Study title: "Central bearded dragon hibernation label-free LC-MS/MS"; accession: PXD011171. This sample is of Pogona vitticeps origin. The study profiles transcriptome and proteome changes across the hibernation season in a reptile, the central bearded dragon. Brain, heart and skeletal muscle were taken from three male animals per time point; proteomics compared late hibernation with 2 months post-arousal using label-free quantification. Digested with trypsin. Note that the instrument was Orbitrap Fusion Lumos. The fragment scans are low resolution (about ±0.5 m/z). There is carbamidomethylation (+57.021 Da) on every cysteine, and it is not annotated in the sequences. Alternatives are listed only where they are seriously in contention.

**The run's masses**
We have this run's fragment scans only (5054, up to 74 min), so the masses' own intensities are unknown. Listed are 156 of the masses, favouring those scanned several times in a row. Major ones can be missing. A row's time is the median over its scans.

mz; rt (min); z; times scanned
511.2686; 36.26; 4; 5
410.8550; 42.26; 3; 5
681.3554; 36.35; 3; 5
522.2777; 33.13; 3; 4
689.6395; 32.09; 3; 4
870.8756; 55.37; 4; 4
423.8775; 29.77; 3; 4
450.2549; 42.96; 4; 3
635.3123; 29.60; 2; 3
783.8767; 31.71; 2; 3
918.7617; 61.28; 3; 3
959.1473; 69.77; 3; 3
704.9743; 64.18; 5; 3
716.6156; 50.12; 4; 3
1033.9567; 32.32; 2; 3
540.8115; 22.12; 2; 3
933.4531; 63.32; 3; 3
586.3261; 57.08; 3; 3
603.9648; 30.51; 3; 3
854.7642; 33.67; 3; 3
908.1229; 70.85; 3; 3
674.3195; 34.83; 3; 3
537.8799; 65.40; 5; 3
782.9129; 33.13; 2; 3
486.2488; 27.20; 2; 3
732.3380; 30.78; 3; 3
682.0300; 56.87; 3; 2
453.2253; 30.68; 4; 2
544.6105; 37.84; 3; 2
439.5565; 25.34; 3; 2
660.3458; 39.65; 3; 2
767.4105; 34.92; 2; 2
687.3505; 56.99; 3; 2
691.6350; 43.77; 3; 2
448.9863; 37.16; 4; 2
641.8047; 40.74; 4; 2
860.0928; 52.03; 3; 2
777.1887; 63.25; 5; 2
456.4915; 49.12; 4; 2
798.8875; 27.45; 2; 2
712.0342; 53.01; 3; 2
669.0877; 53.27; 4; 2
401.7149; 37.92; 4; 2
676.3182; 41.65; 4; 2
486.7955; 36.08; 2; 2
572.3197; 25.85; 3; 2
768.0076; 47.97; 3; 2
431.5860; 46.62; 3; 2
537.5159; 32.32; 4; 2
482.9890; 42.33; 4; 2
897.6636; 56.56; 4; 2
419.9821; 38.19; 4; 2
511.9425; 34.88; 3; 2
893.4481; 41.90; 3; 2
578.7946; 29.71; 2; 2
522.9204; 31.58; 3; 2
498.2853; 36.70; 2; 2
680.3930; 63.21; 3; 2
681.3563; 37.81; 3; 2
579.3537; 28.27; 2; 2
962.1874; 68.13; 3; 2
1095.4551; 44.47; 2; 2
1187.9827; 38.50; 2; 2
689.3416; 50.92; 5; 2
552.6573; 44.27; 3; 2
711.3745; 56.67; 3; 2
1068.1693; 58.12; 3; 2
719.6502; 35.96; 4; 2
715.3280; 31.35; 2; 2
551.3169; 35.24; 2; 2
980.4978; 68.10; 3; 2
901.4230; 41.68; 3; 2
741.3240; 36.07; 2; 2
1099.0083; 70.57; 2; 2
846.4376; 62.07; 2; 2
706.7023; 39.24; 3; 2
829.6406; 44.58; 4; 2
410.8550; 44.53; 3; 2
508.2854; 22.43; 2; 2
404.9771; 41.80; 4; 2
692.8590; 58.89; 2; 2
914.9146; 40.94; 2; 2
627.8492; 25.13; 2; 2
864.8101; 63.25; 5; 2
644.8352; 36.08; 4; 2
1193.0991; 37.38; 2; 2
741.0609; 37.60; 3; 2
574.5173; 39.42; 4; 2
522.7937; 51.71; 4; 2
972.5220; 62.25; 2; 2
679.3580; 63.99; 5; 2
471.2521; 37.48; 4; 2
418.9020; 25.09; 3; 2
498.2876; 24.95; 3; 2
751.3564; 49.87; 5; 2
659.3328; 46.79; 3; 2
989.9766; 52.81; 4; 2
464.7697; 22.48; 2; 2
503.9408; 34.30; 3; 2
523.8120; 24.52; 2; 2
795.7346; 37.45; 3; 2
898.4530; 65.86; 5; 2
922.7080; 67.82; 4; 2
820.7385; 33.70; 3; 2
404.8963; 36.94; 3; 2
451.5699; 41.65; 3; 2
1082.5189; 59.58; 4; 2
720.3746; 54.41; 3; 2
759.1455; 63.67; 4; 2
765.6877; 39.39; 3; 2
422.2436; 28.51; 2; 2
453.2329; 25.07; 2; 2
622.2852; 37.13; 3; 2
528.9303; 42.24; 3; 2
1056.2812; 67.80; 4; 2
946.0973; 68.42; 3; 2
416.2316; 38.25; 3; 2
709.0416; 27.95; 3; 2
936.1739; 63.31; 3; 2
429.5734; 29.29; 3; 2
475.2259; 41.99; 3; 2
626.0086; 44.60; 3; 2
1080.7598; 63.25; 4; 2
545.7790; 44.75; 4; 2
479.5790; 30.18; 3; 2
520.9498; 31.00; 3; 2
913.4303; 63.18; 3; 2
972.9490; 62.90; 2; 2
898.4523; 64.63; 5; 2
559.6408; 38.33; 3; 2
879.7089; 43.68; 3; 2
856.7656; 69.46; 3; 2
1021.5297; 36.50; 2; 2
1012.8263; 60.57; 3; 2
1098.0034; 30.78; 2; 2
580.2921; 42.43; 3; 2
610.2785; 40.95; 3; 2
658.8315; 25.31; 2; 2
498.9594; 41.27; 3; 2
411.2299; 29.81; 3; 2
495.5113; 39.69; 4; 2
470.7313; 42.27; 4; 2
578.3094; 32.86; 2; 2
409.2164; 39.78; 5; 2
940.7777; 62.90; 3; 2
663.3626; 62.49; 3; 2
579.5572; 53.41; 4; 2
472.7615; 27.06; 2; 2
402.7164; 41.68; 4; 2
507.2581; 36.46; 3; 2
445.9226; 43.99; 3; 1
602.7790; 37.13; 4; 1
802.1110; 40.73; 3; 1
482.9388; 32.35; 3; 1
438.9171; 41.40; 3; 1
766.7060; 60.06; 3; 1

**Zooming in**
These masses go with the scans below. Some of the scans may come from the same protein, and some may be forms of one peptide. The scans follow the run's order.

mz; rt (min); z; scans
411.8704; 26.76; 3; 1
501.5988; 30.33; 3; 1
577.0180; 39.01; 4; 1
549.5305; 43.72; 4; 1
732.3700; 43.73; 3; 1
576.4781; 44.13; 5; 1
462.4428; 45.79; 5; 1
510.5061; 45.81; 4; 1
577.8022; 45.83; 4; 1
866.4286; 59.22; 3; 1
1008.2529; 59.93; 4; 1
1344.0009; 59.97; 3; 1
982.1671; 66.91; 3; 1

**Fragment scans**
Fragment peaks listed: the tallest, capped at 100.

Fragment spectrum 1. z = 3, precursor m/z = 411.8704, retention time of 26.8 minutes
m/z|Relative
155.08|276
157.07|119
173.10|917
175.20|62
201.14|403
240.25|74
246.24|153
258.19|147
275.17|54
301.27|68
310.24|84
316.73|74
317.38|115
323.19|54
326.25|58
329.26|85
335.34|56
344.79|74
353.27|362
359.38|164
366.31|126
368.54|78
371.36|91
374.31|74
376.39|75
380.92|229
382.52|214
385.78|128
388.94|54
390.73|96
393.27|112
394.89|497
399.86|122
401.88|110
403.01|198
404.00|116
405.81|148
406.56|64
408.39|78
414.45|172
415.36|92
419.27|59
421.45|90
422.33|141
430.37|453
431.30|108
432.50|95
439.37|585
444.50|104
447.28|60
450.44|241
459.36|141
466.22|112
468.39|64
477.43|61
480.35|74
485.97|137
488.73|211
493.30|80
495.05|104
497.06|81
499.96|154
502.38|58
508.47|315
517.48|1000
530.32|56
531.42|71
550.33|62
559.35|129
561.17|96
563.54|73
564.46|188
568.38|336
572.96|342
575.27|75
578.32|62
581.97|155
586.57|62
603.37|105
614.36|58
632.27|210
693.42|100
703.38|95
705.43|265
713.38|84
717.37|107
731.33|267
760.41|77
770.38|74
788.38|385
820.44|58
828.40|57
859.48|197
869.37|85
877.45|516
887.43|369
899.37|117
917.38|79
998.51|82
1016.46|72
Interpretation: AEGVGDHHNAVK (confident)
Labelled peaks: a2 = 173.10, b2 = 201.14, y2 = 246.24, b3 = 258.19, y3 = 317.38, a4 = 329.26, y6²⁺ = 353.27, b8-H2O²⁺ = 393.27, y8-H2O²⁺ = 430.37, y4 = 431.30, y8²⁺ = 439.37, b9-H2O²⁺ = 450.44, b9²⁺ = 459.36, y9²⁺ = 488.73, b10²⁺ = 495.05, y10-H2O²⁺ = 508.47, y10²⁺ = 517.48, y5-H2O = 550.33, y5 = 568.38, y11-H2O²⁺ = 572.96, y11²⁺ = 581.97, y6 = 705.43, y7 = 820.44, y8 = 877.45, b9-H2O = 899.37, b9 = 917.38

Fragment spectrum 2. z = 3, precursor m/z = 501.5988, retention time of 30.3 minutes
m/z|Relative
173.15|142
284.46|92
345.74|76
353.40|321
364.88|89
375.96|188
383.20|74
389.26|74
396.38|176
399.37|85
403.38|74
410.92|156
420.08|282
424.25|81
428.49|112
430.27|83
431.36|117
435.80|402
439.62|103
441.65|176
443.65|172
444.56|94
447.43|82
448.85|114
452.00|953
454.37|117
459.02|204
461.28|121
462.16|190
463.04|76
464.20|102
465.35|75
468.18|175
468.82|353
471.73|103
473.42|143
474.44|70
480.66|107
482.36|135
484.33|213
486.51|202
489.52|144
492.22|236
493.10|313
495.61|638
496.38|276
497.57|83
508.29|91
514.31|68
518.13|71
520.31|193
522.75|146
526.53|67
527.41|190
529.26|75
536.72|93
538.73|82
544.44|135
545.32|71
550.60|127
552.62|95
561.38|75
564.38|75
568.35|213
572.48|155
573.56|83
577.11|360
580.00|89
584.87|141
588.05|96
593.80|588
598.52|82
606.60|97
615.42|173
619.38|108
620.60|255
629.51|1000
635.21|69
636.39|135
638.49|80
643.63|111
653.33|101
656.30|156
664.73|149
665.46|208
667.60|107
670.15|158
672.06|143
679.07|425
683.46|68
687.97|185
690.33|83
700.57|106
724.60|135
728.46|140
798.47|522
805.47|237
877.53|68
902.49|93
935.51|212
Against scan 1, this peptide measures about 269.19 Da heavier. The peaks in common include scan 1's y4, y5, y6²⁺ and y8. Moved by the same mass, divided by the ion's charge: that scan's b3 to 527.41 (b5 here), b9²⁺ to 593.80 (b11²⁺ here), b10²⁺ to 629.51 (b12²⁺ here).
Interpretation: LRAEGVGDHHNAVK (confident)
Labelled peaks: y6²⁺ = 353.40, y7²⁺ = 410.92, y4 = 431.36, b9²⁺ = 468.18, precursor-H2O³⁺ = 495.61, b5 = 527.41, b10²⁺ = 536.72, y5 = 568.35, b11²⁺ = 593.80, b12²⁺ = 629.51, b13²⁺ = 679.07, b7 = 683.46, b8 = 798.47, y8 = 877.53, b9 = 935.51

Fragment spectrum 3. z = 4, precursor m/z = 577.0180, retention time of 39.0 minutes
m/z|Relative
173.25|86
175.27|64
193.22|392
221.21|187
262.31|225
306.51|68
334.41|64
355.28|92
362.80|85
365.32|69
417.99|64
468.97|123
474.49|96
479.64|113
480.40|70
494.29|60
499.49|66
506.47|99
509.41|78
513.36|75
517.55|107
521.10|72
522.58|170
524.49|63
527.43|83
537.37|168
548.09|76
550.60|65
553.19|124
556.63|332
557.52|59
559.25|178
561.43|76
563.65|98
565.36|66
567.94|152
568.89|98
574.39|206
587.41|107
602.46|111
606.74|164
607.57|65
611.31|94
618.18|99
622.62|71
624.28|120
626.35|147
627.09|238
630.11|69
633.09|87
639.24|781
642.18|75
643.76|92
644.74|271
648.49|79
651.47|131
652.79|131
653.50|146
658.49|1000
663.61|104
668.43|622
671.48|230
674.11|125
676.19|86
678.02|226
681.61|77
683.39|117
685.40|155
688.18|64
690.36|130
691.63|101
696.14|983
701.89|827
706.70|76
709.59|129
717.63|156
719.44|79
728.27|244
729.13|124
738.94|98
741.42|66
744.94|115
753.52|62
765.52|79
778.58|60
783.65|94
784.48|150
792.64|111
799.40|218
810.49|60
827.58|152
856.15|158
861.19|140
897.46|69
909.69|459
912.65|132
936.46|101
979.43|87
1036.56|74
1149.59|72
Interpretation: GYLGPPHQGPPMHHMPGHDSR (confident)
Labelled peaks: y1 = 175.27, a2 = 193.22, b2 = 221.21, y2 = 262.31, b3 = 334.41, y8²⁺ = 468.97, y9²⁺ = 537.37, y17³⁺ = 639.24, y11²⁺ or y6-NH3 = 651.47, y6 = 668.43, b13²⁺ = 685.40, y19³⁺ = 696.14, y13²⁺ = 728.27, y14²⁺ = 792.64, y7 = 799.40, y15²⁺ = 861.19, y16²⁺ = 909.69, y8 = 936.46

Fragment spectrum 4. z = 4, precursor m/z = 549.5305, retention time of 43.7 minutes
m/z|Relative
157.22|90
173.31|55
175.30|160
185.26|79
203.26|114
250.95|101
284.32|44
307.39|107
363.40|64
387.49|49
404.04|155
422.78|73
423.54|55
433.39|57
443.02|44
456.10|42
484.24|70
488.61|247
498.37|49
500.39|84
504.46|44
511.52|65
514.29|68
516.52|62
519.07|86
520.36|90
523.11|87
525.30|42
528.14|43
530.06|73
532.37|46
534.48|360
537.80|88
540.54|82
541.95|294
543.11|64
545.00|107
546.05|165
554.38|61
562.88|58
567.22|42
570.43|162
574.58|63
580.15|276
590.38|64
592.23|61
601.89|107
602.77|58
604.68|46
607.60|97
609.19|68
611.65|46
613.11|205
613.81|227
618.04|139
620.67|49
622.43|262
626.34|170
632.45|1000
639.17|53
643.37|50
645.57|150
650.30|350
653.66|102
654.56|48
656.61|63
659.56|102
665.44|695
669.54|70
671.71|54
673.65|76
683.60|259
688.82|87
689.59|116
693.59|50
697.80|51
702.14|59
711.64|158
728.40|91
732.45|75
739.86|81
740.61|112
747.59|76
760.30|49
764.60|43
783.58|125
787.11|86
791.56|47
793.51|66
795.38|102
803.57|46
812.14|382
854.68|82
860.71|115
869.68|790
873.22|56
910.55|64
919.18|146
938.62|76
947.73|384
Interpretation: TTVGVDGSLYKMHPQYSRR (confident)
Labelled peaks: y1 or a2 = 175.30, b2 = 203.26, y8²⁺ = 537.80, y13³⁺ = 541.95, y14³⁺ = 580.15, y9²⁺ = 601.89, b12-H2O²⁺ = 618.04, y16³⁺ = 632.45, y17³⁺ = 665.44, y10²⁺ = 683.60, y11²⁺ = 739.86, y12²⁺ = 783.58, y13²⁺ = 812.14, y14²⁺ = 869.68, y15²⁺ = 919.18, y16²⁺ = 947.73

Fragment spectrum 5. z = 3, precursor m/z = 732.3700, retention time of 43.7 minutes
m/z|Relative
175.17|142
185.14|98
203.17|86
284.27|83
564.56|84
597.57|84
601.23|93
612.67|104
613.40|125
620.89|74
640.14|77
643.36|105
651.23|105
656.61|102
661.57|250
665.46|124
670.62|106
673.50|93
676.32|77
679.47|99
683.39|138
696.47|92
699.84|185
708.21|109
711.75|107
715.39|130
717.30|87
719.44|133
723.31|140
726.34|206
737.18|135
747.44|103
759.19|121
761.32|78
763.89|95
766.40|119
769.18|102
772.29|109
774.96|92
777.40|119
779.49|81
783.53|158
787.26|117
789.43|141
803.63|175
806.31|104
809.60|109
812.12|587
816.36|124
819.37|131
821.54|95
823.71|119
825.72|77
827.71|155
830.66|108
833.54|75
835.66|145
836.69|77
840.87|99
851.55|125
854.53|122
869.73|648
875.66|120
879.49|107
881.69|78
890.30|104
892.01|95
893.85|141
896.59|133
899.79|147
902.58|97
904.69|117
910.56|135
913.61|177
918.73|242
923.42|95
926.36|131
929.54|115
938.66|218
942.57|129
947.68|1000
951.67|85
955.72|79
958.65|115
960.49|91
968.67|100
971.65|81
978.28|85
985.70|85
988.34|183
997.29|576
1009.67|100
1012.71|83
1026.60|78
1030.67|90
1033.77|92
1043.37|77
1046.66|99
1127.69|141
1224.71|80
The same neutral mass as scan 4, at another charge and at about the same time. The peaks in common include that scan's b2, y10²⁺, y12²⁺, y13²⁺, y14²⁺ and y16²⁺.
Interpretation: TTVGVDGSLYKMHPQYSRR (confident)
Labelled peaks: y1 = 175.17, b2-H2O = 185.14, b2 = 203.17, y10²⁺ = 683.39, b8 = 717.30, y12²⁺ = 783.53, y6-NH3 = 789.43, y6 = 806.31, y13²⁺ = 812.12, y14²⁺ = 869.73, y16²⁺ = 947.68, y17²⁺ = 997.29

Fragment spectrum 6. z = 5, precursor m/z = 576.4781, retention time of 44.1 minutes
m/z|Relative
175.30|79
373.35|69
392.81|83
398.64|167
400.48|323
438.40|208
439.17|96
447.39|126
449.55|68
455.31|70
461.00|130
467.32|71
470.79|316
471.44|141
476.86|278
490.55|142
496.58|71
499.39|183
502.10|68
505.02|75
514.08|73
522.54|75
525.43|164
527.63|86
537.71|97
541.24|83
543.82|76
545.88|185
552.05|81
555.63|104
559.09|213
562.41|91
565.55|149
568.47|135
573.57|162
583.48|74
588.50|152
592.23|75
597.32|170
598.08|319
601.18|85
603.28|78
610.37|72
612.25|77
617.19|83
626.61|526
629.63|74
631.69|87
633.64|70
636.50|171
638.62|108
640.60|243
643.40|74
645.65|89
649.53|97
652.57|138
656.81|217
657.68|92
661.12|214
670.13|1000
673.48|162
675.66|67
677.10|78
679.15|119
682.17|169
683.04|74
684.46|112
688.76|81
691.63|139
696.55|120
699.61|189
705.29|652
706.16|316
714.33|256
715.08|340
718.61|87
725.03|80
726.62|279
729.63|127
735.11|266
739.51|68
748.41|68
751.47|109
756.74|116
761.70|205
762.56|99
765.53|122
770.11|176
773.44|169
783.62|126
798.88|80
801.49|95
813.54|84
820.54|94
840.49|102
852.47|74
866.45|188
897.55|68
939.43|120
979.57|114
Interpretation: HGGM[Oxidation]RDLHESGFSLSGSQIDDHVPKR (confident)
Labelled peaks: y1 = 175.30, y3 = 400.48, b8²⁺ = 461.00, y4 = 499.39, b9²⁺ = 525.43, b11²⁺ = 597.32, y10²⁺ = 598.08, y11²⁺ = 626.61, y5 = 636.50, b6 or y12²⁺ = 670.13, b13-H2O²⁺ = 705.29, b13²⁺ = 714.33, y13²⁺ = 726.62, y6 = 751.47, y14²⁺ = 770.11, y7 = 866.45, y8 = 979.57

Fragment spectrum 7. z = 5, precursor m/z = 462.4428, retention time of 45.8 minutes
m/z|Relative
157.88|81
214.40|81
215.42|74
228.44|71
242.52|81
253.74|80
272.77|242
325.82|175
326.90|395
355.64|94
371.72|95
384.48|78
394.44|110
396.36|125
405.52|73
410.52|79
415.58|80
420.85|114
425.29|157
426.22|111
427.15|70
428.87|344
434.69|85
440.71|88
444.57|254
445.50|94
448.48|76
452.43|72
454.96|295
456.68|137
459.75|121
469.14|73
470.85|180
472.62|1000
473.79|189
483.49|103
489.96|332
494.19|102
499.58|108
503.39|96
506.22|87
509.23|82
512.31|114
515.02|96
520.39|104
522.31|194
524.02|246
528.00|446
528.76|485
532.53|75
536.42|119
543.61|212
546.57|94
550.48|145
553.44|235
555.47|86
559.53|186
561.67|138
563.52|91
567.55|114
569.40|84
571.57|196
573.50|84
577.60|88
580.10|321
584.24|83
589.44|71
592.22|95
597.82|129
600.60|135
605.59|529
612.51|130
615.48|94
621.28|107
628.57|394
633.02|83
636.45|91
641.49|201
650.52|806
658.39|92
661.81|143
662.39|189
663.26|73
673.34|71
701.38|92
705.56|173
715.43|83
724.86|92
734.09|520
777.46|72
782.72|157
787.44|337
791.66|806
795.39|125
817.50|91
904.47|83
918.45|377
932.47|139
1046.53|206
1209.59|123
Interpretation: LRTTVGVDGSLYKMHPQYSR (confident)
Labelled peaks: y3 = 425.29, b4 = 472.62, b4 13C = 473.79, y12³⁺ = 489.96, b10²⁺ = 494.19, y4-NH3 = 536.42, b11²⁺ = 550.48, y4 = 553.44, b5 = 571.57, y9²⁺ = 605.59, b6 = 628.57, y5 = 650.52, y11²⁺ = 705.56, y12²⁺ = 734.09, y6 = 787.44, y13²⁺ = 791.66, y7 = 918.45, y8 = 1046.53, y9 = 1209.59

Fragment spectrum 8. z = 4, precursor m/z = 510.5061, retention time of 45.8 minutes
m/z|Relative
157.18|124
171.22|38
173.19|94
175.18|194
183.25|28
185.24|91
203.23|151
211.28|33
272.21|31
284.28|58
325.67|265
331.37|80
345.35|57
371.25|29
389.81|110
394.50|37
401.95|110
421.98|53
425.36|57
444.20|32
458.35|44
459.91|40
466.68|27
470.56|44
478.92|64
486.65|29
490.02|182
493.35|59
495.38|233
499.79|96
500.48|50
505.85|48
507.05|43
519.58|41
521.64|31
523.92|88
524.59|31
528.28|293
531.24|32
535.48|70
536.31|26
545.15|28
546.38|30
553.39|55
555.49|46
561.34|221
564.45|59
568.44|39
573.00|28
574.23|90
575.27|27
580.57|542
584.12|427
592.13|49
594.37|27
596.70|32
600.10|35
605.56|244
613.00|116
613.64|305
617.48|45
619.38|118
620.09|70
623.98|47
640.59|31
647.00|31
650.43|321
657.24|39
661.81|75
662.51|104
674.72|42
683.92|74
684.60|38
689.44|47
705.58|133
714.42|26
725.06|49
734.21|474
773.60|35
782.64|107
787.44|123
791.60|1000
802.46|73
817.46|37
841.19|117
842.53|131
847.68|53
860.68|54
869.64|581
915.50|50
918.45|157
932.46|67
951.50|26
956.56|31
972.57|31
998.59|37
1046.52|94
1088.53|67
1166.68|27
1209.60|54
Compared with scan 5, the neutral mass is about 156.09 Da lighter. Recurring here: that scan's b2 and y1. Moved by the same mass, divided by the ion's charge: scan 5's y6 to 650.43 (y5 here), y10²⁺ to 605.56 (y9²⁺ here), y12²⁺ to 705.58 (y11²⁺ here), y13²⁺ to 734.21 (y12²⁺ here), y14²⁺ to 791.60 (y13²⁺ here).
Interpretation: TTVGVDGSLYKMHPQYSR (confident)
Labelled peaks: y1-H2O = 157.18, y1 = 175.18, b2-H2O = 185.24, b2 = 203.23, y5²⁺ = 325.67, y3 = 425.36, b5 = 458.35, y12³⁺ = 490.02, y8²⁺ = 523.92, y13³⁺ = 528.28, y4 = 553.39, b11²⁺ or y14³⁺ = 561.34, y9²⁺ = 605.56, y16³⁺ = 613.00, y5 = 650.43, y11²⁺ = 705.58, y12²⁺ = 734.21, y13-H2O²⁺ = 782.64, y6 = 787.44, y13²⁺ = 791.60, y14²⁺ = 841.19, y15²⁺ = 869.64, y7 = 918.45, y8 = 1046.52, y9 = 1209.60

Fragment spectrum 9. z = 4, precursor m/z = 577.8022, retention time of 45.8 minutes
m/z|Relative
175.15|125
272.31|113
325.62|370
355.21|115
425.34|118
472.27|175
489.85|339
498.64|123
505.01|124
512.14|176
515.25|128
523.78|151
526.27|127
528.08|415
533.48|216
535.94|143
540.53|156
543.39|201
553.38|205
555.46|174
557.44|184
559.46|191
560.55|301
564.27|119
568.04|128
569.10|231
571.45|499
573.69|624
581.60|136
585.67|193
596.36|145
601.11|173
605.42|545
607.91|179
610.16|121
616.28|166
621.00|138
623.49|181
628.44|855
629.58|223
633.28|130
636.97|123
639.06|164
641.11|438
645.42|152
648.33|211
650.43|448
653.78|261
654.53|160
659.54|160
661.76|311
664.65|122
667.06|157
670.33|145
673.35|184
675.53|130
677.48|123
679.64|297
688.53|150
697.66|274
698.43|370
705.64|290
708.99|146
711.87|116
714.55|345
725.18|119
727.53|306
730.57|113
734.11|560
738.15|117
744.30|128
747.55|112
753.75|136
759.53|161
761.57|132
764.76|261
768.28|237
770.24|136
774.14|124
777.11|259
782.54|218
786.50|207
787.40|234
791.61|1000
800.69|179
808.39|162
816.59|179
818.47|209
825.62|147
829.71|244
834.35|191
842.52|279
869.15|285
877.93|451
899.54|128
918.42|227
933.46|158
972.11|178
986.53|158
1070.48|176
Same neutral mass as scan 7, at another charge and at about the same time. The peaks in common include scan 7's y5, y6, y7, y9²⁺, y11²⁺, y12²⁺, y12³⁺ and y13²⁺.
Interpretation: LRTTVGVDGSLYKMHPQYSR (confident)
Labelled peaks: y1 = 175.15, y3 = 425.34, b4 = 472.27, y12³⁺ = 489.85, y13³⁺ = 528.08, y4 = 553.38, b5 = 571.45, precursor-H2O⁴⁺ = 573.69, y9²⁺ = 605.42, b6 = 628.44, b6 13C = 629.58, y5 = 650.43, y10²⁺ = 661.76, y11²⁺ = 705.64, b7 = 727.53, y12²⁺ = 734.11, b14²⁺ = 761.57, y6 = 787.40, y13²⁺ = 791.61, b8 = 842.52, b9 = 899.54, y7 = 918.42, b10 = 986.53

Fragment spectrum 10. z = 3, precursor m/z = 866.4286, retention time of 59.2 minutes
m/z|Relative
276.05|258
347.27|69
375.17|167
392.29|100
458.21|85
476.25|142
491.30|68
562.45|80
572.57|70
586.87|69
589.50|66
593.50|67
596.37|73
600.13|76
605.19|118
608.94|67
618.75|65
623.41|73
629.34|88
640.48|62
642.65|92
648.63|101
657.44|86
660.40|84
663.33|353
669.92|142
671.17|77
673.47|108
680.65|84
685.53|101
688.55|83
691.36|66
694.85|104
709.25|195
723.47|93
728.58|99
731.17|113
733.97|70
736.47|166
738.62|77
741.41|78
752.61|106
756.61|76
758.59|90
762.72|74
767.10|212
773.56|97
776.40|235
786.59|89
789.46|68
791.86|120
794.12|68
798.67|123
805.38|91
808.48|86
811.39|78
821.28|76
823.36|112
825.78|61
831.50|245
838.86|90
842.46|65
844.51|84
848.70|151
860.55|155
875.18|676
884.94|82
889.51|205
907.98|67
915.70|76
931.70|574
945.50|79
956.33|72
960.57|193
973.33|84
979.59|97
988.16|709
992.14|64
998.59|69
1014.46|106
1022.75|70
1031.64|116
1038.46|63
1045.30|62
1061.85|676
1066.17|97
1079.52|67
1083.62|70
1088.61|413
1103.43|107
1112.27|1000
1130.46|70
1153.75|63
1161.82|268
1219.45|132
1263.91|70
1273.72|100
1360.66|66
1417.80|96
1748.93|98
Interpretation: CDVTFLLSEDGSGKGAALITAVGCR (confident)
Labelled peaks: b2 = 276.05, a3 = 347.27, b3 = 375.17, y3 = 392.29, b4-H2O = 458.21, b4 = 476.25, y4 = 491.30, b5-H2O = 605.19, y12²⁺ = 608.94, b5 = 623.41, y6 = 663.33, b13²⁺ = 691.36, y15²⁺ = 709.25, b6 = 736.47, y16²⁺ = 767.10, y7 = 776.40, y17²⁺ or b7-H2O = 831.50, precursor-H2O³⁺ = 860.55, y18²⁺ = 875.18, y8 = 889.51, y19²⁺ = 931.70, y9 = 960.57, y20²⁺ = 988.16, y10 = 1031.64, y21²⁺ = 1061.85, y11 = 1088.61, y22²⁺ = 1112.27, y23²⁺ = 1161.82, y24²⁺ or b11-H2O = 1219.45, y13 = 1273.72, y14 = 1360.66, y15 = 1417.80, y18 = 1748.93

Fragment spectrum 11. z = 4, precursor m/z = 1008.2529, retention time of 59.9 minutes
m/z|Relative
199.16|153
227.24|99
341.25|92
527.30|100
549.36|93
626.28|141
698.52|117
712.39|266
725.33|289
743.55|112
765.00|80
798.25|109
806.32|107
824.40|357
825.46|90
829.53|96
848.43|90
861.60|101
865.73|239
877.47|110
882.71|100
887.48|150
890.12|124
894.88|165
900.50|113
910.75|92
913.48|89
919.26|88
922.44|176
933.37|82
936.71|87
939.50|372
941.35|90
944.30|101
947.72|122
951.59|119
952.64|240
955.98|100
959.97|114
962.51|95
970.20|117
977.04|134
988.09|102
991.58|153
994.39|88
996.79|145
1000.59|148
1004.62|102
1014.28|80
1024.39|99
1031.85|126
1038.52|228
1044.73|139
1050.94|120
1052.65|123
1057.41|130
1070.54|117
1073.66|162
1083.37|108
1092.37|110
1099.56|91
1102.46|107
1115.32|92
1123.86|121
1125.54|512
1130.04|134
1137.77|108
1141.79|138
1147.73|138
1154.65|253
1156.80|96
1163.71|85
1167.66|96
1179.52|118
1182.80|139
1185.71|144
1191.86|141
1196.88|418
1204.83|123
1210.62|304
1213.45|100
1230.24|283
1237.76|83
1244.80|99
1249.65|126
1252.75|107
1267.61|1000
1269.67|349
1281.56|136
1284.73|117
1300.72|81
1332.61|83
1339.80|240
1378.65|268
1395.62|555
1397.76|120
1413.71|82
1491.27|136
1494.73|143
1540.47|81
Interpretation: IIPGADADVVVWDPEATKTISAGTQVQGGDVNLYENMR (confident)
Labelled peaks: b2 = 227.24, y4 or b6-H2O = 549.36, y12²⁺ = 698.52, y5 = 712.39, y6 = 825.46, y7-NH3 = 922.44, y7 = 939.50, b10 = 951.59, y8 = 1038.52, b22²⁺ = 1125.54, y22²⁺ = 1191.86, b24²⁺ = 1204.83, y10 = 1210.62, y11-H2O = 1249.65, y11 = 1267.61, y12-NH3 = 1378.65, y12 = 1395.62, y26²⁺ = 1397.76, y13 = 1494.73, y28²⁺ = 1540.47

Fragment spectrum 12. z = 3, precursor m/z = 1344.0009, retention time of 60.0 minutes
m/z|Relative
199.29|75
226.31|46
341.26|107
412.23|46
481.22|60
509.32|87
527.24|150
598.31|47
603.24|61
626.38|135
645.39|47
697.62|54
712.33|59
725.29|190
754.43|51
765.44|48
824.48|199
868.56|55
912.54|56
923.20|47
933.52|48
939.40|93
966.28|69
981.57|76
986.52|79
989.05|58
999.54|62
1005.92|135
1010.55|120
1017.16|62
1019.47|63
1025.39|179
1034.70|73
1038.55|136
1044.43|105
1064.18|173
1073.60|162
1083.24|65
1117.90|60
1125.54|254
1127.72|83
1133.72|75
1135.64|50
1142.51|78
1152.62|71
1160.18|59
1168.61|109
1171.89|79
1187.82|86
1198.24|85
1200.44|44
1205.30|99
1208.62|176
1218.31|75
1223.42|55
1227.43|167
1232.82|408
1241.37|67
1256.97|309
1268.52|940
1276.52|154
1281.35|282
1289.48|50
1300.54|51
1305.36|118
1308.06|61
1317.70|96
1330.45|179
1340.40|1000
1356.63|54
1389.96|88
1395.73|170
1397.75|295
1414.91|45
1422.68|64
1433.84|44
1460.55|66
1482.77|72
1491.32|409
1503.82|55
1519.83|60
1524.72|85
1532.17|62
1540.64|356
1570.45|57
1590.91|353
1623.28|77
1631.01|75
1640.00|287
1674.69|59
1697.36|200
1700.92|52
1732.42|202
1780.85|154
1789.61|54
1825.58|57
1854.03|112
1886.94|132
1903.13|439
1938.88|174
Same neutral mass as scan 11, at another charge and at about the same time. Recurring here: scan 11's b22²⁺, y5, y7, y8, y12, y26²⁺ and y28²⁺.
Interpretation: IIPGADADVVVWDPEATKTISAGTQVQGGDVNLYENMR (probable)
Labelled peaks: a2 = 199.29, y5 = 712.33, a8 or b14²⁺ = 725.29, a9 = 824.48, b10-H2O = 933.52, y7 = 939.40, y8 = 1038.55, b22²⁺ = 1125.54, y9-H2O = 1135.64, a12 = 1208.62, y23²⁺ = 1227.43, b25²⁺ = 1268.52, y25²⁺ = 1340.40, y12 = 1395.73, y26²⁺ = 1397.75, y28²⁺ = 1540.64, y32²⁺ or b34-H2O²⁺ = 1732.42, y16 = 1780.85, y34²⁺ = 1825.58, y35²⁺ or b36-H2O²⁺ = 1854.03, y18 = 1938.88

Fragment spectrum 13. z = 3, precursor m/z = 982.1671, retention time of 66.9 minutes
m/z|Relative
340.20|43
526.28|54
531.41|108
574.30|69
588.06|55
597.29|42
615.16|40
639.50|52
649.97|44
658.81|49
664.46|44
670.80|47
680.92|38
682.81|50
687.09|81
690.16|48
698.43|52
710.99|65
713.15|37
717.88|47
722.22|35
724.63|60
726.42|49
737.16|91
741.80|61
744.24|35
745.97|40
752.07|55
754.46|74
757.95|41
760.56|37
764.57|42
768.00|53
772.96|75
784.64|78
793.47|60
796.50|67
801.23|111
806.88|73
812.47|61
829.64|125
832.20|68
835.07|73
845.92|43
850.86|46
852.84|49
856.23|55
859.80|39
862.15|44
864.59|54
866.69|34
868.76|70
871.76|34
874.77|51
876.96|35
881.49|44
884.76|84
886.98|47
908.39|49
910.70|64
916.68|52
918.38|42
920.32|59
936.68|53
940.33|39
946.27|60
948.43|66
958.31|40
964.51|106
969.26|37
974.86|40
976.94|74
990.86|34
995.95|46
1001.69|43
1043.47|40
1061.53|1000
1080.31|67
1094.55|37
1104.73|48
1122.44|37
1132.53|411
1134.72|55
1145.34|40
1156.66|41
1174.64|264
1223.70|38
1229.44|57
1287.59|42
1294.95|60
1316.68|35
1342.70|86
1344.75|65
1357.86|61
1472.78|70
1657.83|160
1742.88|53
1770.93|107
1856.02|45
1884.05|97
Interpretation: MTMADIERIAPLEEGILPYNLAEAQR (confident)
Labelled peaks: b9²⁺ or y9²⁺ = 531.41, y5 = 574.30, y13²⁺ = 737.16, b14²⁺ = 801.23, b15²⁺ = 829.64, b8 = 948.43, y8 = 964.51, y9 or b9 = 1061.53, b10 = 1132.53, y10-H2O = 1156.66, y10 = 1174.64, b12 = 1342.70, y12 = 1344.75, b15 = 1657.83, b16 = 1770.93, y17 or b17 = 1884.05

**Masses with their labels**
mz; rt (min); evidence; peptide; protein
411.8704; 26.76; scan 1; AEGVGDHHNAVK; CAPN11
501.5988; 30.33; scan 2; LRAEGVGDHHNAVK; CAPN11
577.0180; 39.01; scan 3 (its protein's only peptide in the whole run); GYLGPPHQGPPMHHMPGHDSR; CSTF2 (rests on one peptide)
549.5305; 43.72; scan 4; TTVGVDGSLYKMHPQYSRR; hexokinase (A0A6J0UWE8)
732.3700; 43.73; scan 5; TTVGVDGSLYKMHPQYSRR; hexokinase (A0A6J0UWE8)
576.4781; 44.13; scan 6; HGGM[Oxidation]RDLHESGFSLSGSQIDDHVPKR; DPYSL5
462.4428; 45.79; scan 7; LRTTVGVDGSLYKMHPQYSR; hexokinase (A0A6J0UWE8)
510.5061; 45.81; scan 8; TTVGVDGSLYKMHPQYSR; hexokinase (A0A6J0UWE8)
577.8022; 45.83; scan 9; LRTTVGVDGSLYKMHPQYSR; hexokinase (A0A6J0UWE8)
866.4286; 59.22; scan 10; CDVTFLLSEDGSGKGAALITAVGCR; hexokinase (A0A6J0UWE8)
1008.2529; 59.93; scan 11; IIPGADADVVVWDPEATKTISAGTQVQGGDVNLYENMR; DPYSL5
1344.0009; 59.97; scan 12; IIPGADADVVVWDPEATKTISAGTQVQGGDVNLYENMR; DPYSL5
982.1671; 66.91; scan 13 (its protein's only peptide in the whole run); MTMADIERIAPLEEGILPYNLAEAQR; SLC25A13 (rests on one peptide)

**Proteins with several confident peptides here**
- Scans 1 and 2: 2 peptides of Calpain-11 (CAPN11, A0A6J0SWJ2). These scans cover residues 16-29 of its 705 residues.
- Scans 4, 5, 7, 8, 9 and 10: 4 peptides of hexokinase (LOC110086784, A0A6J0UWE8). These scans cover residues 406-426 and 886-910 of its 918 residues.
- Scans 6, 11 and 12: 2 peptides of Dihydropyrimidinase-related protein 5 isoform X1 (DPYSL5, A0ABM5F8S4). These scans cover residues 398-435 and 526-551 of its 568 residues.